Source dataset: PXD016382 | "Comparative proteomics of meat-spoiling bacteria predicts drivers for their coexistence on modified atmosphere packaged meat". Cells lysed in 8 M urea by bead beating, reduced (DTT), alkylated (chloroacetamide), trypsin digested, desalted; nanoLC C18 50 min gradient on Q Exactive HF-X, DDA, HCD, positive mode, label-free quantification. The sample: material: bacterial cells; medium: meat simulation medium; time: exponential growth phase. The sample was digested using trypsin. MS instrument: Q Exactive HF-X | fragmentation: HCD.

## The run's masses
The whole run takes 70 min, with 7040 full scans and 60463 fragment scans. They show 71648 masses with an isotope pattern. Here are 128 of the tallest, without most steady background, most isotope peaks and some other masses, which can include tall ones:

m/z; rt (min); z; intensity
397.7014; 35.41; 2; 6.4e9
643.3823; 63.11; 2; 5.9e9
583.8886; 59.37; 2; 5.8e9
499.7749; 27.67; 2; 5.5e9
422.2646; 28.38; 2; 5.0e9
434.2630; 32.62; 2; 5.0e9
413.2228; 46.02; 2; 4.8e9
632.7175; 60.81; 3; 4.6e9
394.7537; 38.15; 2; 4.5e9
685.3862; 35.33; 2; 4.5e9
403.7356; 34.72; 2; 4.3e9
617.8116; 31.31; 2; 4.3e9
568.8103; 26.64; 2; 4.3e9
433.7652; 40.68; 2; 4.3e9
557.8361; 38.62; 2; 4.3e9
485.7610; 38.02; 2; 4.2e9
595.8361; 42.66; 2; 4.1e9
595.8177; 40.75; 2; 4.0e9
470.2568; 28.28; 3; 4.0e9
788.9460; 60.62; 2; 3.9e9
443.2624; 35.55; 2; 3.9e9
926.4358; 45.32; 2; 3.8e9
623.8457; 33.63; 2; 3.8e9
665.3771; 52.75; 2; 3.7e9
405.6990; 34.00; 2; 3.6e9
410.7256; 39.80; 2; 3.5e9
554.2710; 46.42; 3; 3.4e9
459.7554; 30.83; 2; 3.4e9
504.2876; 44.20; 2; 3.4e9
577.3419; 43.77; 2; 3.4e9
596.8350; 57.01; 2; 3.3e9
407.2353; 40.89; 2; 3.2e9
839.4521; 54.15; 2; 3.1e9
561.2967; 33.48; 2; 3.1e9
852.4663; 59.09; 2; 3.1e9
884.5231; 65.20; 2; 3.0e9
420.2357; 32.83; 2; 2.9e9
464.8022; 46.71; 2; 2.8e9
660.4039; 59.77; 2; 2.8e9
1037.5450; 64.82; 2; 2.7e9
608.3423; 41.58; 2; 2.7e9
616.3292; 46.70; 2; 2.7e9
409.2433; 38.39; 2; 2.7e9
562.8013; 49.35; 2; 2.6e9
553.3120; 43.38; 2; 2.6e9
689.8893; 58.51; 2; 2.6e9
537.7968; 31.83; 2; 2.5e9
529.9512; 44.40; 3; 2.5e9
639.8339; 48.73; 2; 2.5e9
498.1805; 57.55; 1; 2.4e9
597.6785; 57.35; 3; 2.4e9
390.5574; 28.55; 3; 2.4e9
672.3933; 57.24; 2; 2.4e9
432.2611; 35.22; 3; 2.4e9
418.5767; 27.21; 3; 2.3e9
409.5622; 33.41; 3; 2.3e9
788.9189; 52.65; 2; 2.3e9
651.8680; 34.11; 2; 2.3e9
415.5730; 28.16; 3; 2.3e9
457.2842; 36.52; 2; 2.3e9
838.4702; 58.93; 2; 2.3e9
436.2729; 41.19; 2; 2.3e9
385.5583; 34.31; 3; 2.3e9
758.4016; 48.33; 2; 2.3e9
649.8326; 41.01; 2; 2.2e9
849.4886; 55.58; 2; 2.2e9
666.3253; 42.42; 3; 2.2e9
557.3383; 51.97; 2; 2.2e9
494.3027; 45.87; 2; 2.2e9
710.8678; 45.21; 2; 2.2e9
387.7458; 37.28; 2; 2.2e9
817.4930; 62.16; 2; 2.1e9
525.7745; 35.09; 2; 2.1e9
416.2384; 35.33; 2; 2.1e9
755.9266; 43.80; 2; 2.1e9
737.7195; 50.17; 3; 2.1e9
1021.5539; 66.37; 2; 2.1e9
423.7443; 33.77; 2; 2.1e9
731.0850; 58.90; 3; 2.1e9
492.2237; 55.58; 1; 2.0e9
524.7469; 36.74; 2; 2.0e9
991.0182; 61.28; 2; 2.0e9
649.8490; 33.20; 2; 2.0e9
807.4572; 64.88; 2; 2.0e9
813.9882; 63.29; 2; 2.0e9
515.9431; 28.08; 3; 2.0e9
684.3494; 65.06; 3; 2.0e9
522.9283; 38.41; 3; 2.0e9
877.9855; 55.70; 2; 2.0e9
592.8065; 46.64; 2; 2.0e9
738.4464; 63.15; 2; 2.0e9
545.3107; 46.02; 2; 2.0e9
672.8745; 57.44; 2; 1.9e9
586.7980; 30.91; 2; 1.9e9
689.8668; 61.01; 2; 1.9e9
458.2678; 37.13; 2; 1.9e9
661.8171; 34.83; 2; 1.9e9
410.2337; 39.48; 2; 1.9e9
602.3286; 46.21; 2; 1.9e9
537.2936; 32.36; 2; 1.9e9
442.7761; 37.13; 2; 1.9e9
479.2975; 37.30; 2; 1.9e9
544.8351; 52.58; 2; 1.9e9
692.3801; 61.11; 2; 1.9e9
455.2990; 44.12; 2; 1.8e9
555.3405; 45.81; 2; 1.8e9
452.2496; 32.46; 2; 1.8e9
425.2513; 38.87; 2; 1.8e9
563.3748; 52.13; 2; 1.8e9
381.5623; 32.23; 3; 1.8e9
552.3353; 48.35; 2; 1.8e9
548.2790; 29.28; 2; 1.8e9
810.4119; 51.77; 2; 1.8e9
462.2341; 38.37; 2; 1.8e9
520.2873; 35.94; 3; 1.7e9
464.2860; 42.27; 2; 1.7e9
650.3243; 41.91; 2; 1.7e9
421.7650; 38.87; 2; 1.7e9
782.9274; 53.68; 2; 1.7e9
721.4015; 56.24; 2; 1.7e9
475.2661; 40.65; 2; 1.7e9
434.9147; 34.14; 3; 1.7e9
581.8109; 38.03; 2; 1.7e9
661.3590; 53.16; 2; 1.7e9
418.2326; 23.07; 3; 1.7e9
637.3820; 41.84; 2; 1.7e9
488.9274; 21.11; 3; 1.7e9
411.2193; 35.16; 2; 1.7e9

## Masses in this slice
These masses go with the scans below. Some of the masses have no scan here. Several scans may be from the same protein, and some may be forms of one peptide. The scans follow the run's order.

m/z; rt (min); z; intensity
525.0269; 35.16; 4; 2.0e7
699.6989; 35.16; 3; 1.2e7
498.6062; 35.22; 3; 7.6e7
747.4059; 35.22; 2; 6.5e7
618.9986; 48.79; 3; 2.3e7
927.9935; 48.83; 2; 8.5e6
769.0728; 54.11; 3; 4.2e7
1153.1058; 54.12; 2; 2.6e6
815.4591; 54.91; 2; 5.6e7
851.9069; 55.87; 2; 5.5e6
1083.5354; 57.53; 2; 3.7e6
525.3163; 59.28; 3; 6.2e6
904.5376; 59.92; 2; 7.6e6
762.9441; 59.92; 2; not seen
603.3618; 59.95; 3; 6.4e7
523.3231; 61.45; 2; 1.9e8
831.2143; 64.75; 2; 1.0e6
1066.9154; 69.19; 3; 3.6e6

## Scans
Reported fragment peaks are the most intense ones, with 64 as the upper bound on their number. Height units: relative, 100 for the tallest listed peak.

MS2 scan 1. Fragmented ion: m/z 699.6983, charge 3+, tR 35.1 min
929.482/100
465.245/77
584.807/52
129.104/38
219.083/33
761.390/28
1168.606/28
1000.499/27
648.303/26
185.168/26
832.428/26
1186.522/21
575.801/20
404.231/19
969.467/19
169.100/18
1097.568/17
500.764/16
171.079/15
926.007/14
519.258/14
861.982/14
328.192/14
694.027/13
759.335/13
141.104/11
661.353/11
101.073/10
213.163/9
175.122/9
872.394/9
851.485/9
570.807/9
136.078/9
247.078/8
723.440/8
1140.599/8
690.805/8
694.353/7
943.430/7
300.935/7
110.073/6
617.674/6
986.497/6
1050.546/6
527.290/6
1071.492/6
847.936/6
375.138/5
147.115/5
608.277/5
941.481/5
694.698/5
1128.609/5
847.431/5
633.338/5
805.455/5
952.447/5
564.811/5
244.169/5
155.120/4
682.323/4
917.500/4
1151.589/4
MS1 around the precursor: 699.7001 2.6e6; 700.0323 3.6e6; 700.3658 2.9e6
Matched peaks:
175.12: y1 +R
404.23: y3 +QT
519.26: y4 +D
648.30: y5 +E
761.39: y6 +L
832.43: y7 +A
929.48: y8 +P
465.25: y8^2+
500.76: y9^2+ +A
1128.61: y10 +K
564.81: y10^2+
861.98: y15^2+
926.01: y16^2+ +Q
617.67: y16^3+
661.35: y17^3+ +M
247.08: b2 +DM
375.14: b3 +Q
759.34: b6 +NNR
969.47: b8 +PI
1097.57: b9 +K
1168.61: b10 +A
584.81: b10^2+
633.34: b11^2+ +P
847.43: b15^2+
917.50: y16-NH3^2+
952.45: b8-NH3
1151.59: b10-NH3
575.80: b10-H2O^2+
219.08: a2
941.48: a8
694.03: precursor-NH3^3+
141.10: internal-AP-CO
169.10: internal-AP
101.07: imm. Q
847.94: b15^2+ iso1
Best match: DMQNNRPIKAPALEDQTR
Chance of being right: 0.99

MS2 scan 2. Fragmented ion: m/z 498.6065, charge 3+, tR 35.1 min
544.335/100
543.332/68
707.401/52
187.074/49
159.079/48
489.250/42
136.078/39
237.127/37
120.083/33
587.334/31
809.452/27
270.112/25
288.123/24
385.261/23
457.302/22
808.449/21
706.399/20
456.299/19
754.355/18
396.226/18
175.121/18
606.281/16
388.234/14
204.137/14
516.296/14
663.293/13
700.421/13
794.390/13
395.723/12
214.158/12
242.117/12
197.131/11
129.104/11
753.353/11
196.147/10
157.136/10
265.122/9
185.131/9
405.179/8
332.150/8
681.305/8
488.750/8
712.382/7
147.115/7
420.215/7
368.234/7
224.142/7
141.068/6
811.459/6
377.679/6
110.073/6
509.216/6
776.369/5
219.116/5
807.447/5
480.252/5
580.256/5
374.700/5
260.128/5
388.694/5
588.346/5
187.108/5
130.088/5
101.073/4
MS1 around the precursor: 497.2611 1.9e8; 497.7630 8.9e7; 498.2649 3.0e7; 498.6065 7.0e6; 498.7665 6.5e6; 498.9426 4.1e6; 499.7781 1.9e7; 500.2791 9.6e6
Matched peaks:
175.12: y1 +R
388.23: y4 +GVG
516.30: y5 +Q
587.33: y6 +A
700.42: y7 +I
509.22: b4
580.26: b5 +A
681.31: b6 +T
794.39: b7 +L
663.29: b6-H2O
332.15: b6-H2O^2+
388.69: b7-H2O^2+
101.07: imm. Q
110.07: imm. H
Best match: HEQNATLIAQGVGR
Chance of being right: 0.90
Probable co-eluting peptide: DATYSAPLR (2+), giving b2 187.07, b3 288.12, y3 385.26, y4 456.30, y5 543.33, y6 706.40, y7 807.45

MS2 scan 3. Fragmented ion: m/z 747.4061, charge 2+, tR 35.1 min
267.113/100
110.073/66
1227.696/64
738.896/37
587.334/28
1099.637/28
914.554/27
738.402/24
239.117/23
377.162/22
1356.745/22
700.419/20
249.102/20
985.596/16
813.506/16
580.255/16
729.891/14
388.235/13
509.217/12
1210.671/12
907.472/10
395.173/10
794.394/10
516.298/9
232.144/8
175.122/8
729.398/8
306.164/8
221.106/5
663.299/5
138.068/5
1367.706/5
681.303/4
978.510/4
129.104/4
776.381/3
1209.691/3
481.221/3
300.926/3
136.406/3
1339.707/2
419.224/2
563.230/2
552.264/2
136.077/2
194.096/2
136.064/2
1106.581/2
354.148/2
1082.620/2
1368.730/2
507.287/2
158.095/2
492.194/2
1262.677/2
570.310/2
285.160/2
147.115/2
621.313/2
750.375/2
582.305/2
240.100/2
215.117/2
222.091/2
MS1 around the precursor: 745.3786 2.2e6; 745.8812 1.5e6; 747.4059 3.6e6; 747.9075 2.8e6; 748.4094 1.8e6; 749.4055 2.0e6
Same neutral mass as scan 2, in a different charge state and at about the same time. Recurring here: that scan's b5, b6, b7, y1, y4, y5, y6 and y7.
Matched peaks:
175.12: y1 +R
232.14: y2 +G
388.24: y4 +GV
516.30: y5 +Q
587.33: y6 +A
700.42: y7 +I
813.51: y8 +L
914.55: y9 +T
985.60: y10 +A
1099.64: y11 +N
1227.70: y12 +Q
1356.75: y13 +E
267.11: b2 +HE
395.17: b3 +Q
509.22: b4 +N
580.26: b5 +A
681.30: b6 +T
794.39: b7 +L
907.47: b8 +I
978.51: b9 +A
1106.58: b10 +Q
582.31: b11^2+ +G
1262.68: b12 +V
158.10: y1-NH3
215.12: y2-NH3
570.31: y6-NH3
1082.62: y11-NH3
1209.69: y12-H2O
1210.67: y12-NH3
1339.71: y13-NH3
249.10: b2-H2O
377.16: b3-H2O
492.19: b4-NH3
563.23: b5-NH3
663.30: b6-H2O
776.38: b7-H2O
239.12: a2
481.22: a4
552.26: a5
738.40: precursor-H2O^2+
738.90: precursor-NH3^2+
285.16: internal-QGV
110.07: imm. H
Best match: HEQNATLIAQGVGR
Chance of being right: 0.99

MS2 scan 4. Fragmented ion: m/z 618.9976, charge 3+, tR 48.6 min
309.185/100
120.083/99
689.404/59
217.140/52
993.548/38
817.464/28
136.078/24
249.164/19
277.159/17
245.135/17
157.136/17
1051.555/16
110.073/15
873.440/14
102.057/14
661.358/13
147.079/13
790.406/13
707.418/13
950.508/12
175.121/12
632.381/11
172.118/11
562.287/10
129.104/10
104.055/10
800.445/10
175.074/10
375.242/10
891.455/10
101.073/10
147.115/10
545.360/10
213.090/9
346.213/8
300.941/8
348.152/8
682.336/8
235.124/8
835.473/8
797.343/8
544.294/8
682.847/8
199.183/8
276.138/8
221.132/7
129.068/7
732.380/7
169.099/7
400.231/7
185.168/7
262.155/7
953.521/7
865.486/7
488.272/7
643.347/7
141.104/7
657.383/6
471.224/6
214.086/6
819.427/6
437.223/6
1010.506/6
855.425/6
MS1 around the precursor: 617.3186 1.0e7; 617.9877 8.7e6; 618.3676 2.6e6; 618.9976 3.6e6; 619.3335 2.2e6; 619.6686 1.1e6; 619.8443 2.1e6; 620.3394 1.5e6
Matched peaks:
175.12: y1 +R
262.16: y2 +S
375.24: y3 +I
632.38: y6 +SGI
689.40: y7 +G
817.46: y8 +Q
235.12: b2 +HP
562.29: b5 +MPV
661.36: b6 +V
790.41: b7 +E
891.46: b8 +T
800.45: y8-NH3
400.23: y8-H2O^2+
348.15: b3-H2O
643.35: b6-H2O
873.44: b8-H2O
437.22: b8-H2O^2+
101.07: imm. Q
102.06: imm. E
104.06: imm. M
110.07: imm. H
120.08: imm. F
Best match: HPMPVVETFQGSGIISR
Chance of being right: 0.99

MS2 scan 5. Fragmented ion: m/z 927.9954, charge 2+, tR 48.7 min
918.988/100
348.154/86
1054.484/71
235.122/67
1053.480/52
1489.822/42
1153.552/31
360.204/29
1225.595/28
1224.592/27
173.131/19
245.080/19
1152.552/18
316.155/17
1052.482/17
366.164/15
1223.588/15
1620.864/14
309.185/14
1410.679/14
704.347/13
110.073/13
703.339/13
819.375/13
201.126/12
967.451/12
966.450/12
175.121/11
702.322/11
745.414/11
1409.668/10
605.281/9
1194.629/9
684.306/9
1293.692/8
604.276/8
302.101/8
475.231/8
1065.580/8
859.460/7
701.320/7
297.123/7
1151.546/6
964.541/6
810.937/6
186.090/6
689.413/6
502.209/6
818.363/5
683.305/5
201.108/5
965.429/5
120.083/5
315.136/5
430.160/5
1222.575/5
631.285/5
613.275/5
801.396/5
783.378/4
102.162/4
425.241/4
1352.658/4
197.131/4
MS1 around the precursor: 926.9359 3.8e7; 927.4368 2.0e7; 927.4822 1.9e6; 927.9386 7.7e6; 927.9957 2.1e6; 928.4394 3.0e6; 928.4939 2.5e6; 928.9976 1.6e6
Matched peaks:
175.12: y1 +R
964.54: y9
1065.58: y10 +T
1194.63: y11 +E
1293.69: y12 +V
1489.82: y14 +PV
745.41: y14^2+
1620.86: y15 +M
810.94: y15^2+
859.46: y16^2+ +P
235.12: b2 +HP
366.16: b3 +M
348.15: b3-H2O
918.99: precursor-H2O^2+
186.09: internal-QG
197.13: internal-PV
110.07: imm. H
120.08: imm. F
Best match: HPMPVVETFQGSGIISR
Chance of being right: 0.99
Probable co-eluting peptide: SLDEGQAVSFDVEDGQR (2+), giving b2 201.13, b3 316.16, y3 360.20, y4 475.23, y5 604.28, b7 701.32, y9 1052.48, y10 1151.55

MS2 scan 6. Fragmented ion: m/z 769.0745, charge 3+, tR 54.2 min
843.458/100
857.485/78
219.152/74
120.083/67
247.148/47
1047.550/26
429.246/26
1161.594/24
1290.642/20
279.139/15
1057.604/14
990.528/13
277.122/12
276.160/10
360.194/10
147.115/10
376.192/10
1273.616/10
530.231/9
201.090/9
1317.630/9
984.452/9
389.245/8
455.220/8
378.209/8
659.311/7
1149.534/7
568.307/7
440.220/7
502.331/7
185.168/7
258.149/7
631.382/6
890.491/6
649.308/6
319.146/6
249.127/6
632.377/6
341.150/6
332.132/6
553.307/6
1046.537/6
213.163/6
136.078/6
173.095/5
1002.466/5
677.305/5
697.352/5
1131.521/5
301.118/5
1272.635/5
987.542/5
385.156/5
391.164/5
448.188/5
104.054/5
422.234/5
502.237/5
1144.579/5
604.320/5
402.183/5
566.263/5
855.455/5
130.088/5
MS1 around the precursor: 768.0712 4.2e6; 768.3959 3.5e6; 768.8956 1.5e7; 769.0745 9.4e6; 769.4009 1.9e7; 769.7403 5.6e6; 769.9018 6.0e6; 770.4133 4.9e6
Matched peaks:
147.12: y1 +K
632.38: y6
857.49: y8 +PQ
429.25: y8^2+
1057.60: y10 +SI
987.54: y19^2+
201.09: b2 +EA
332.13: b3 +M
1002.47: b10
1149.53: b11 +F
130.09: y1-NH3
984.45: b10-H2O
1131.52: b11-H2O
566.26: b11-H2O^2+
1317.63: b13-H2O
659.31: b13-H2O^2+
173.10: a2
341.15: internal-PQD
440.22: internal-PQDV
553.31: internal-PQDVI
104.05: imm. M
120.08: imm. F
Best match: EAMMGRPGATFVSIPQDVISAK
Chance of being right: 0.90
Probable co-eluting peptide: VFENGFPDELIEK (2+), giving b2 247.15, y2 276.16, b3 376.19, y3 389.25, y4 502.33, y7 843.46, y8 990.53, y9 1047.55, y10 1161.59, y11 1290.64

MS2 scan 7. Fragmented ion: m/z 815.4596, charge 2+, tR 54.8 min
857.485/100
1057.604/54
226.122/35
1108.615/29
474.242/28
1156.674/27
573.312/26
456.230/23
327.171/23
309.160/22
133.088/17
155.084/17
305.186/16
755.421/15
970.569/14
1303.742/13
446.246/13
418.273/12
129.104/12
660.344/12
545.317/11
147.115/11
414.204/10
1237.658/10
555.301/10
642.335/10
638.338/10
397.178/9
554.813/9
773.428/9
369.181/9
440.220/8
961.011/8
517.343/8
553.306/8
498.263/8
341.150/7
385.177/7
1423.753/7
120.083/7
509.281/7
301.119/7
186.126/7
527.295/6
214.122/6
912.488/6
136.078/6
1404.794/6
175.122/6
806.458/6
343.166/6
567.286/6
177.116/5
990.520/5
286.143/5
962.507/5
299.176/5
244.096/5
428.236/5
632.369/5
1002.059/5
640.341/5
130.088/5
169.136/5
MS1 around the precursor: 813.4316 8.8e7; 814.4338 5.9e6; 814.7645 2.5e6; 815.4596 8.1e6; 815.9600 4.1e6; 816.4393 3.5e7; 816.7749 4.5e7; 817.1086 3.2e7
Against scan 6, the neutral mass is about 675.30 Da lighter. The peaks in common include scan 6's y1, y6, y8 and y10. Shifted by that mass: scan 6's b10 to 327.17 (b4 here), b11 to 474.24 (b5 here).
Matched peaks:
147.12: y1 +K
305.19: y3 +SA
418.27: y4 +I
517.34: y5 +V
632.37: y6 +D
857.49: y8 +PQ
970.57: y9 +I
1057.60: y10 +S
1156.67: y11 +V
1303.74: y12 +F
1404.79: y13 +T
155.08: b2 +PG
226.12: b3 +A
327.17: b4 +T
474.24: b5 +F
573.31: b6 +V
660.34: b7 +S
773.43: b8 +I
129.10: y1-H2O
130.09: y1-NH3
309.16: b4-H2O
456.23: b5-H2O
555.30: b6-H2O
642.34: b7-H2O
755.42: b8-H2O
299.18: a4
446.25: a5
545.32: a6
806.46: precursor-H2O^2+
244.10: internal-QD
341.15: internal-PQD
343.17: internal-QDV
440.22: internal-PQDV
553.31: internal-PQDVI
640.34: internal-PQDVIS
120.08: imm. F
Best match: PGATFVSIPQDVISAK
Chance of being right: 0.99

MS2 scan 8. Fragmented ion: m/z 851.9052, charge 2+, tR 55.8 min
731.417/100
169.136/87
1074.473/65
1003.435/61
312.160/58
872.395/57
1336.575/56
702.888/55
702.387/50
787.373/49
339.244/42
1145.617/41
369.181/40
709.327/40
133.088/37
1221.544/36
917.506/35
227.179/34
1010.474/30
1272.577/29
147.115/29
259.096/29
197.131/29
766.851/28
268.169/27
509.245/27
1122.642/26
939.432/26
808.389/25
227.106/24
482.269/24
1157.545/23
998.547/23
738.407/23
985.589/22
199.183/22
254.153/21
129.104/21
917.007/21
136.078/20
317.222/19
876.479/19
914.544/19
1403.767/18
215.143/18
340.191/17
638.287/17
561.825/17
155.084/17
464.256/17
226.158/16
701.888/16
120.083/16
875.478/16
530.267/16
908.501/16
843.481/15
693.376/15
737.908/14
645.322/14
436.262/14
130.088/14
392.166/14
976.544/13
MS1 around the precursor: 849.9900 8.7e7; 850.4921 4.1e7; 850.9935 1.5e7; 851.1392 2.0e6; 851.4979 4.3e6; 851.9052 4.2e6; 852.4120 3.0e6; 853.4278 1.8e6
Matched peaks:
147.12: y1 +K
509.25: y5
638.29: y6 +E
709.33: y7 +A
872.40: y8 +Y
1003.44: y9 +M
1074.47: y10 +A
1221.54: y11 +F
1336.58: y12 +D
766.85: y14^2+ +PV
268.17: b3 +LGP
482.27: b5 +VD
129.10: y1-H2O
130.09: y1-NH3
808.39: y8-CH4SO
939.43: y9-CH4SO
1010.47: y10-CH4SO
1157.55: y11-CH4SO
1272.58: y12-CH4SO
464.26: b5-H2O
254.15: internal-GPV
312.16: internal-PVD
369.18: internal-GPVD
530.27: internal-PVDFA
120.08: imm. F
136.08: imm. Y
Best match: LGPVDFAMYAESM(ox)GAK
Chance of being right: 0.99

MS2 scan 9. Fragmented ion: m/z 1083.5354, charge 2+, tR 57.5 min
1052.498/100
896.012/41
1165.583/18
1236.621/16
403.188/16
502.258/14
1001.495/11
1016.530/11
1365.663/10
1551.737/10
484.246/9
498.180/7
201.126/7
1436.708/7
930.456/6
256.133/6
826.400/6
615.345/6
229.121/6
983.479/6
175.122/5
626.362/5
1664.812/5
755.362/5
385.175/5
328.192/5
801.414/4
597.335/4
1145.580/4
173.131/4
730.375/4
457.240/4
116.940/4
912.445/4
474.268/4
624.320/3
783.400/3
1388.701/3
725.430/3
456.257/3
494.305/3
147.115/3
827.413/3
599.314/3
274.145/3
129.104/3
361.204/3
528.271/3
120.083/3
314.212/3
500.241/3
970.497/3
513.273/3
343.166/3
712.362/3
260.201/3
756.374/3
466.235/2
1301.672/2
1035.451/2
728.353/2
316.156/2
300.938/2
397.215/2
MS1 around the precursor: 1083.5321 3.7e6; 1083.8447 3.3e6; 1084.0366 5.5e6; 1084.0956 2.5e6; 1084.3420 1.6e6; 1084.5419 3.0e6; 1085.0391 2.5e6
Matched peaks:
175.12: y1 +R
624.32: y5
755.36: y6 +M
826.40: y7 +A
1052.50: y9 +PE
1165.58: y10 +I
1236.62: y11 +A
1365.66: y12 +E
1436.71: y13 +A
1551.74: y14 +D
1664.81: y15 +L
274.15: b3 +SSV
403.19: b4 +E
502.26: b5 +V
615.35: b6 +L
730.38: b7 +D
801.41: b8 +A
930.46: b9 +E
1001.50: b10 +A
256.13: b3-H2O
385.18: b4-H2O
484.25: b5-H2O
597.34: b6-H2O
712.36: b7-H2O
783.40: b8-H2O
912.45: b9-H2O
983.48: b10-H2O
201.13: internal-VE-CO
229.12: internal-VE
316.16: internal-SVE
328.19: internal-VEV
457.24: internal-EVLD
Best match: SSVEVLDAEAIPEAMTNAYR
Chance of being right: 0.99

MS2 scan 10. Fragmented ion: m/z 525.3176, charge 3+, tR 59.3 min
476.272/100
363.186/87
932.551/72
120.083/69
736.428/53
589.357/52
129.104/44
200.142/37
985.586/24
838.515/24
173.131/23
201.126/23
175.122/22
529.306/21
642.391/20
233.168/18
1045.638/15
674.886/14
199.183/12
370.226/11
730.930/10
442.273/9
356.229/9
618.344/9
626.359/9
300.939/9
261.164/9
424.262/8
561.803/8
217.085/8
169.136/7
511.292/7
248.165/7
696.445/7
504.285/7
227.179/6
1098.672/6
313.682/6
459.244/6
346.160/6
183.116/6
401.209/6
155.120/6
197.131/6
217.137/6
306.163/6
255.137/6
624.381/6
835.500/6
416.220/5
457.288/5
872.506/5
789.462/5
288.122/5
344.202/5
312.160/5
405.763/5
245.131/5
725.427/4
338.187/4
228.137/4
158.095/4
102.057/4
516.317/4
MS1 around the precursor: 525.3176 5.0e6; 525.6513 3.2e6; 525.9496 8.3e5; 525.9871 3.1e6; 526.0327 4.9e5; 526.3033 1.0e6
Matched peaks:
175.12: y1 +R
306.16: y2 +M
363.19: y3 +G
476.27: y4 +L
589.36: y5 +L
736.43: y6 +F
835.50: y7 +V
932.55: y8 +P
1045.64: y9 +L
730.93: y13^2+
201.13: b2 +LS
401.21: b4 +EA
529.31: b5 +K
642.39: b6 +L
370.23: b7^2+ +P
838.52: b8 +V
985.59: b9 +F
1098.67: b10 +L
158.10: y1-NH3
346.16: y3-NH3
459.24: y4-NH3
183.12: b2-H2O
312.16: b3-H2O
511.29: b5-H2O
624.38: b6-H2O
173.13: a2
169.14: internal-PV-CO
197.13: internal-PV
199.18: internal-LL-CO
200.14: internal-AK
217.09: internal-SE
227.18: internal-LL
233.17: internal-FL-CO
261.16: internal-FL
288.12: internal-SEA
344.20: internal-PVF
416.22: internal-SEAK
442.27: internal-EAKL
457.29: internal-LPVF
102.06: imm. E
120.08: imm. F
Best match: LSEAKLPVFLLGMR
Chance of being right: 0.99

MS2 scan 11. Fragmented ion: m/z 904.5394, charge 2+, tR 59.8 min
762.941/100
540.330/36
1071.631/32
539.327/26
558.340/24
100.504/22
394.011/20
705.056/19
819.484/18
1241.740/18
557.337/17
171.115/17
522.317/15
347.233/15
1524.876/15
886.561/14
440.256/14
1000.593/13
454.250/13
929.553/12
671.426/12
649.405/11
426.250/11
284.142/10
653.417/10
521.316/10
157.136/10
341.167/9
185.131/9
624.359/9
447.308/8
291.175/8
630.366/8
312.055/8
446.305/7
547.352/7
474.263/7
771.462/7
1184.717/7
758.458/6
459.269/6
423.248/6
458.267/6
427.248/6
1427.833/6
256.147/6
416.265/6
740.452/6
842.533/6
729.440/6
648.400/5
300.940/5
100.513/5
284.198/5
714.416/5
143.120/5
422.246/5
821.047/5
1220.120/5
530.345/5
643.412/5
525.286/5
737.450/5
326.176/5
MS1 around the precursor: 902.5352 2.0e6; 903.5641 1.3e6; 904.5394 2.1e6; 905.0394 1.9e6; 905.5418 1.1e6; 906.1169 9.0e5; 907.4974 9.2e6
Matched peaks:
474.26: y4
630.37: y5 +R
729.44: y6 +V
929.55: y8 +SL
1000.59: y9 +A
1071.63: y10 +A
1184.72: y11 +I
1241.74: y12 +G
1427.83: y13 +W
714.42: y13^2+
1524.88: y14 +P
762.94: y14^2+
819.48: y15^2+ +L
171.12: b2 +VA
284.20: b3 +L
624.36: b6 +PWG
737.45: b7 +I
143.12: a2
341.17: internal-PWG
454.25: internal-LPWG
525.29: internal-PWGIA
Best match: VALPWGIAASLVRPTEK
Chance of being right: 0.99

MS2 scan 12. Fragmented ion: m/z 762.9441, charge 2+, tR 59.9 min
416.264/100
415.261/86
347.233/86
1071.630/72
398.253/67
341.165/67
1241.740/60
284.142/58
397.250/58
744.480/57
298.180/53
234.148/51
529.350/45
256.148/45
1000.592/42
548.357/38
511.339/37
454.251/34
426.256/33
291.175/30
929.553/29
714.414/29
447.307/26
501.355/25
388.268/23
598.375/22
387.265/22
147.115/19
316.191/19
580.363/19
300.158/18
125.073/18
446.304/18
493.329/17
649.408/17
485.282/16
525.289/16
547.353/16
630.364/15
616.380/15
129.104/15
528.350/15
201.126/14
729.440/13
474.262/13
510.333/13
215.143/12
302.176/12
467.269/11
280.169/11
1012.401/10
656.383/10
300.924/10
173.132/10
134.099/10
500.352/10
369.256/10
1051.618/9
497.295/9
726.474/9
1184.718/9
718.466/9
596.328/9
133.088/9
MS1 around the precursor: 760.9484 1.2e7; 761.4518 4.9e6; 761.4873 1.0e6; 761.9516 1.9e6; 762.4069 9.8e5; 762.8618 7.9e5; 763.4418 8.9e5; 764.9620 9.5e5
Relative to scan 11, the neutral mass is about 283.19 Da lighter. Recurring here: scan 11's y5, y6, y8, y9, y10, y11, y12 and y13^2+. Shifted by that mass: that scan's b6 to 341.17 (b3 here), b7 to 454.25 (b4 here).
Matched peaks:
147.12: y1 +K
474.26: y4 +PTE
630.36: y5 +R
729.44: y6 +V
929.55: y8 +SL
1000.59: y9 +A
1071.63: y10 +A
1184.72: y11 +I
1241.74: y12 +G
714.41: y13^2+ +W
284.14: b2 +PW
341.17: b3 +G
454.25: b4 +I
525.29: b5 +A
596.33: b6 +A
1051.62: b10
129.10: y1-H2O
256.15: a2
426.26: a4
497.30: a5
Best match: PWGIAASLVRPTEK
Chance of being right: 0.99

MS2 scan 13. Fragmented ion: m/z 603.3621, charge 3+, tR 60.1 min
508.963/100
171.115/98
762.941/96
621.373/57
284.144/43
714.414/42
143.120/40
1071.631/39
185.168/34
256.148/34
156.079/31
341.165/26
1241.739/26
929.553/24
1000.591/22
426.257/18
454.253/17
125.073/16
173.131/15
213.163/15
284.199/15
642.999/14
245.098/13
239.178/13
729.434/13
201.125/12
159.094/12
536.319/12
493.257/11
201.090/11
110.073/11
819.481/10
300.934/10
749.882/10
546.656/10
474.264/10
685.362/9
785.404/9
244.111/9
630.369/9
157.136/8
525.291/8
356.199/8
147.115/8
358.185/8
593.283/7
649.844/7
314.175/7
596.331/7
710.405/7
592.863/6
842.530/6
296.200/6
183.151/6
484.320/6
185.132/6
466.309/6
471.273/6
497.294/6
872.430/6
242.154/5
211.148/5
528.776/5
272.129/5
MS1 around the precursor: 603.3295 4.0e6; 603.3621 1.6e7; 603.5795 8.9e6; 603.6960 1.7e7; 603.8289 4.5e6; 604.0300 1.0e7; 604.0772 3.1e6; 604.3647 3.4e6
Same neutral mass as scan 11, in a different charge state and at about the same time. Recurring here: that scan's y6, y8, y9, y10, y12, y13^2+, y14^2+ and y15^2+.
Matched peaks:
147.12: y1 +K
474.26: y4 +PTE
630.37: y5 +R
729.43: y6 +V
842.53: y7 +L
929.55: y8 +S
1000.59: y9 +A
1071.63: y10 +A
536.32: y10^2+
592.86: y11^2+ +I
1241.74: y12 +G
621.37: y12^2+
714.41: y13^2+ +W
762.94: y14^2+ +P
508.96: y14^3+
819.48: y15^2+ +L
546.66: y15^3+
171.12: b2 +VA
284.20: b3 +L
143.12: a2
157.14: internal-AL-CO
173.13: internal-SL-CO
183.15: internal-LP-CO
185.13: internal-AL
185.17: internal-LV-CO
201.13: internal-SL
211.15: internal-LP
213.16: internal-LV
242.15: internal-GIA
244.11: internal-WG
256.15: internal-PW-CO
284.14: internal-PW
341.17: internal-PWG
454.25: internal-LPWG
525.29: internal-PWGIA
596.33: internal-PWGIAA
159.09: imm. W
Best match: VALPWGIAASLVRPTEK
Chance of being right: 0.99

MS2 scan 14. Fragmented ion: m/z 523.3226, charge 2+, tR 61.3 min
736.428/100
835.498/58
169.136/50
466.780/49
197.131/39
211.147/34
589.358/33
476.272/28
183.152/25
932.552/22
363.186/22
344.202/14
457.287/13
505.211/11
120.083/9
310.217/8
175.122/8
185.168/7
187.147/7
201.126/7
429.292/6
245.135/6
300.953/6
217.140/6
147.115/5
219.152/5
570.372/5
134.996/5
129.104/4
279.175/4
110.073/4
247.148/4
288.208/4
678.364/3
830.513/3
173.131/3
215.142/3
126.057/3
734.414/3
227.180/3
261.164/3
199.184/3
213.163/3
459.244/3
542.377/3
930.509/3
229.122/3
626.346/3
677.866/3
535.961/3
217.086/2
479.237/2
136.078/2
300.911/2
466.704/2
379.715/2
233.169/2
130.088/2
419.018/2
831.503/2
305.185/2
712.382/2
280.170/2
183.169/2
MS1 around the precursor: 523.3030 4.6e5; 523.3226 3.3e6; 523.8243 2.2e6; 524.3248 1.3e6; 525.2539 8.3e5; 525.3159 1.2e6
Against scan 10, the neutral mass is about 528.30 Da lighter. Shared peaks include scan 10's y1, y3, y4, y5, y6, y7 and y8. Shifted by that mass, divided by the ion's charge: that scan's b8 to 310.22 (b3 here), b9 to 457.29 (b4 here), b10 to 570.37 (b5 here), y13^2+ to 466.78 (y8^2+ here).
Matched peaks:
175.12: y1 +R
363.19: y3 +GM
476.27: y4 +L
589.36: y5 +L
736.43: y6 +F
835.50: y7 +V
932.55: y8 +P
466.78: y8^2+
211.15: b2 +LP
310.22: b3 +V
457.29: b4 +F
570.37: b5 +L
459.24: y4-NH3
183.15: a2
429.29: a4
542.38: a5
169.14: internal-PV-CO
197.13: internal-PV
199.18: internal-LL-CO
219.15: internal-VF-CO
227.18: internal-LL
233.17: internal-FL-CO
247.15: internal-VF
261.16: internal-FL
344.20: internal-PVF
120.08: imm. F
Best match: LPVFLLGMR
Chance of being right: 0.99

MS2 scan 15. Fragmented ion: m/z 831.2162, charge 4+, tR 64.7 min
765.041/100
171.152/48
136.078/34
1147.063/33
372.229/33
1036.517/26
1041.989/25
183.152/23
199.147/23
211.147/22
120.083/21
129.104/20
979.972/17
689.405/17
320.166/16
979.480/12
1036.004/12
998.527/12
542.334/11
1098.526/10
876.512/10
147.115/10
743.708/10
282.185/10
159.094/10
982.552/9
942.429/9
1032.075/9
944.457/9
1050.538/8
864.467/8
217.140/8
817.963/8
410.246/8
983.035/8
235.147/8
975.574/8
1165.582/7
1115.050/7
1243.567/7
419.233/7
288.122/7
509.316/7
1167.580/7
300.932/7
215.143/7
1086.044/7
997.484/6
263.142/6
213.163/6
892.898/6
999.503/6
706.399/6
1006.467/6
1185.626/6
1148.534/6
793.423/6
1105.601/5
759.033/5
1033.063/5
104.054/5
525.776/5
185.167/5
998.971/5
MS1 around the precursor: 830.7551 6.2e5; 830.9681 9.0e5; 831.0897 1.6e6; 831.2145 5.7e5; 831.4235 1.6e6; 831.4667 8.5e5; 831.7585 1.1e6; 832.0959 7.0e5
Matched peaks:
147.12: y1 +K
372.23: y4 +PGA
542.33: y6 +GI
689.41: y7 +F
817.96: y15^2+
982.55: y18^2+ +DTL
1032.08: y19^2+ +V
1105.60: y20^2+ +F
998.53: b10
129.10: y1-H2O
215.14: a2
120.08: imm. F
136.08: imm. Y
Best match: EIKPVSTGADLFVDTLINNKVDYVFGIPGAK at M+1
Chance of being right: 0.90

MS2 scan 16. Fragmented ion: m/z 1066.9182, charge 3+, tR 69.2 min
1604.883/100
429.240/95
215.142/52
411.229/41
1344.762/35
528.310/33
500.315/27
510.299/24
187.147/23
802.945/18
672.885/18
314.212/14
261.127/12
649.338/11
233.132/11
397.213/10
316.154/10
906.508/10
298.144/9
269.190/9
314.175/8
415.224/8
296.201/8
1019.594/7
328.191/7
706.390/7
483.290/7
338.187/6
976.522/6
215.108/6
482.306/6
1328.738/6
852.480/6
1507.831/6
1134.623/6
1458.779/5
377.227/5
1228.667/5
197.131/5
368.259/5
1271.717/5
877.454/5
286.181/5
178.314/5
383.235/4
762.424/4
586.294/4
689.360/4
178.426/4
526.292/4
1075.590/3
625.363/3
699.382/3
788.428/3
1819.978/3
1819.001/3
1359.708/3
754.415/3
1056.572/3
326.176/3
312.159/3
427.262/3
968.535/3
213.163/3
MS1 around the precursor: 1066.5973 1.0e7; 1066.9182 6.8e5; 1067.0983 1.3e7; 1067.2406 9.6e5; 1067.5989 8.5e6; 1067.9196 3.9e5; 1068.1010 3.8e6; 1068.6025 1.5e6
Matched peaks:
338.19: y2 +YR
649.34: y5 +PVD
762.42: y6 +I
877.45: y7 +D
976.52: y8 +V
1075.59: y9 +V
1271.72: y11 +PV
1328.74: y12 +G
215.11: b2 +VD
1056.57: b10
326.18: b3-NH3
Best match: VDKVSDLEAVLSEALATEGPVVVDIPVDYR
Chance of being right: 0.90
Probable co-eluting peptide: TLVDVPYPLDISISEIMVK (2+), giving b2 215.14, b3 314.21, y3 377.23, b4 429.24, b5 528.31, b6 625.36, y6 706.39, b7 788.43, y8 906.51, y9 1019.59, y10 1134.62, y12 1344.76, y13 1507.83, y14 1604.88

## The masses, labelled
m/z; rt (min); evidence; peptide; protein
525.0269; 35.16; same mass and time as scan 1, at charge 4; DMQNNRPIKAPALEDQTR; Acetolactate synthase AlsS (A0A1D2LI52)
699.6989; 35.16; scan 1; DMQNNRPIKAPALEDQTR; Acetolactate synthase AlsS (A0A1D2LI52)
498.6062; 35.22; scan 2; HEQNATLIAQGVGR; Acetolactate synthase AlsS (A0A1D2LI52)
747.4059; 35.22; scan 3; HEQNATLIAQGVGR; Acetolactate synthase AlsS (A0A1D2LI52)
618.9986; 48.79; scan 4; HPMPVVETFQGSGIISR; Acetolactate synthase AlsS (A0A1D2LI52)
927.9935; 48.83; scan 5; HPMPVVETFQGSGIISR; Acetolactate synthase AlsS (A0A1D2LI52)
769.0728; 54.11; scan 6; EAMMGRPGATFVSIPQDVISAK; Acetolactate synthase AlsS (A0A1D2LI52)
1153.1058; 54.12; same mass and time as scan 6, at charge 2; EAMMGRPGATFVSIPQDVISAK; Acetolactate synthase AlsS (A0A1D2LI52)
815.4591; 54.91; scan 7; PGATFVSIPQDVISAK; Acetolactate synthase AlsS (A0A1D2LI52)
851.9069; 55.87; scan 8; LGPVDFAMYAESM(ox)GAK; Acetolactate synthase AlsS (A0A1D2LI52)
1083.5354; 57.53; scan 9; SSVEVLDAEAIPEAMTNAYR; Acetolactate synthase AlsS (A0A1D2LI52)
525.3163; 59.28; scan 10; LSEAKLPVFLLGMR; Acetolactate synthase AlsS (A0A1D2LI52)
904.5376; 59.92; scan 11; VALPWGIAASLVRPTEK; Acetolactate synthase AlsS (A0A1D2LI52)
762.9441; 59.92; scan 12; PWGIAASLVRPTEK; Acetolactate synthase AlsS (A0A1D2LI52)
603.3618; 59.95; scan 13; VALPWGIAASLVRPTEK; Acetolactate synthase AlsS (A0A1D2LI52)
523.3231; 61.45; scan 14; LPVFLLGMR; Acetolactate synthase AlsS (A0A1D2LI52)
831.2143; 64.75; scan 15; EIKPVSTGADLFVDTLINNKVDYVFGIPGAK at M+1; Acetolactate synthase AlsS (A0A1D2LI52)
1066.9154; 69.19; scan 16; VDKVSDLEAVLSEALATEGPVVVDIPVDYR; Acetolactate synthase AlsS (A0A1D2LI52)

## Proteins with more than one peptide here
- Scans 1, 2, 3, 4, 5, 6, 7, 8, 9, 10, 11, 12, 13, 14, 15 and 16: 13 peptides of Acetolactate synthase AlsS (CNY62_11360, A0A1D2LI52). These scans cover residues 7-37, 57-70, 135-176, 206-219, 236-252, 356-373, 427-443, 499-514 and 518-547 of its 562 residues.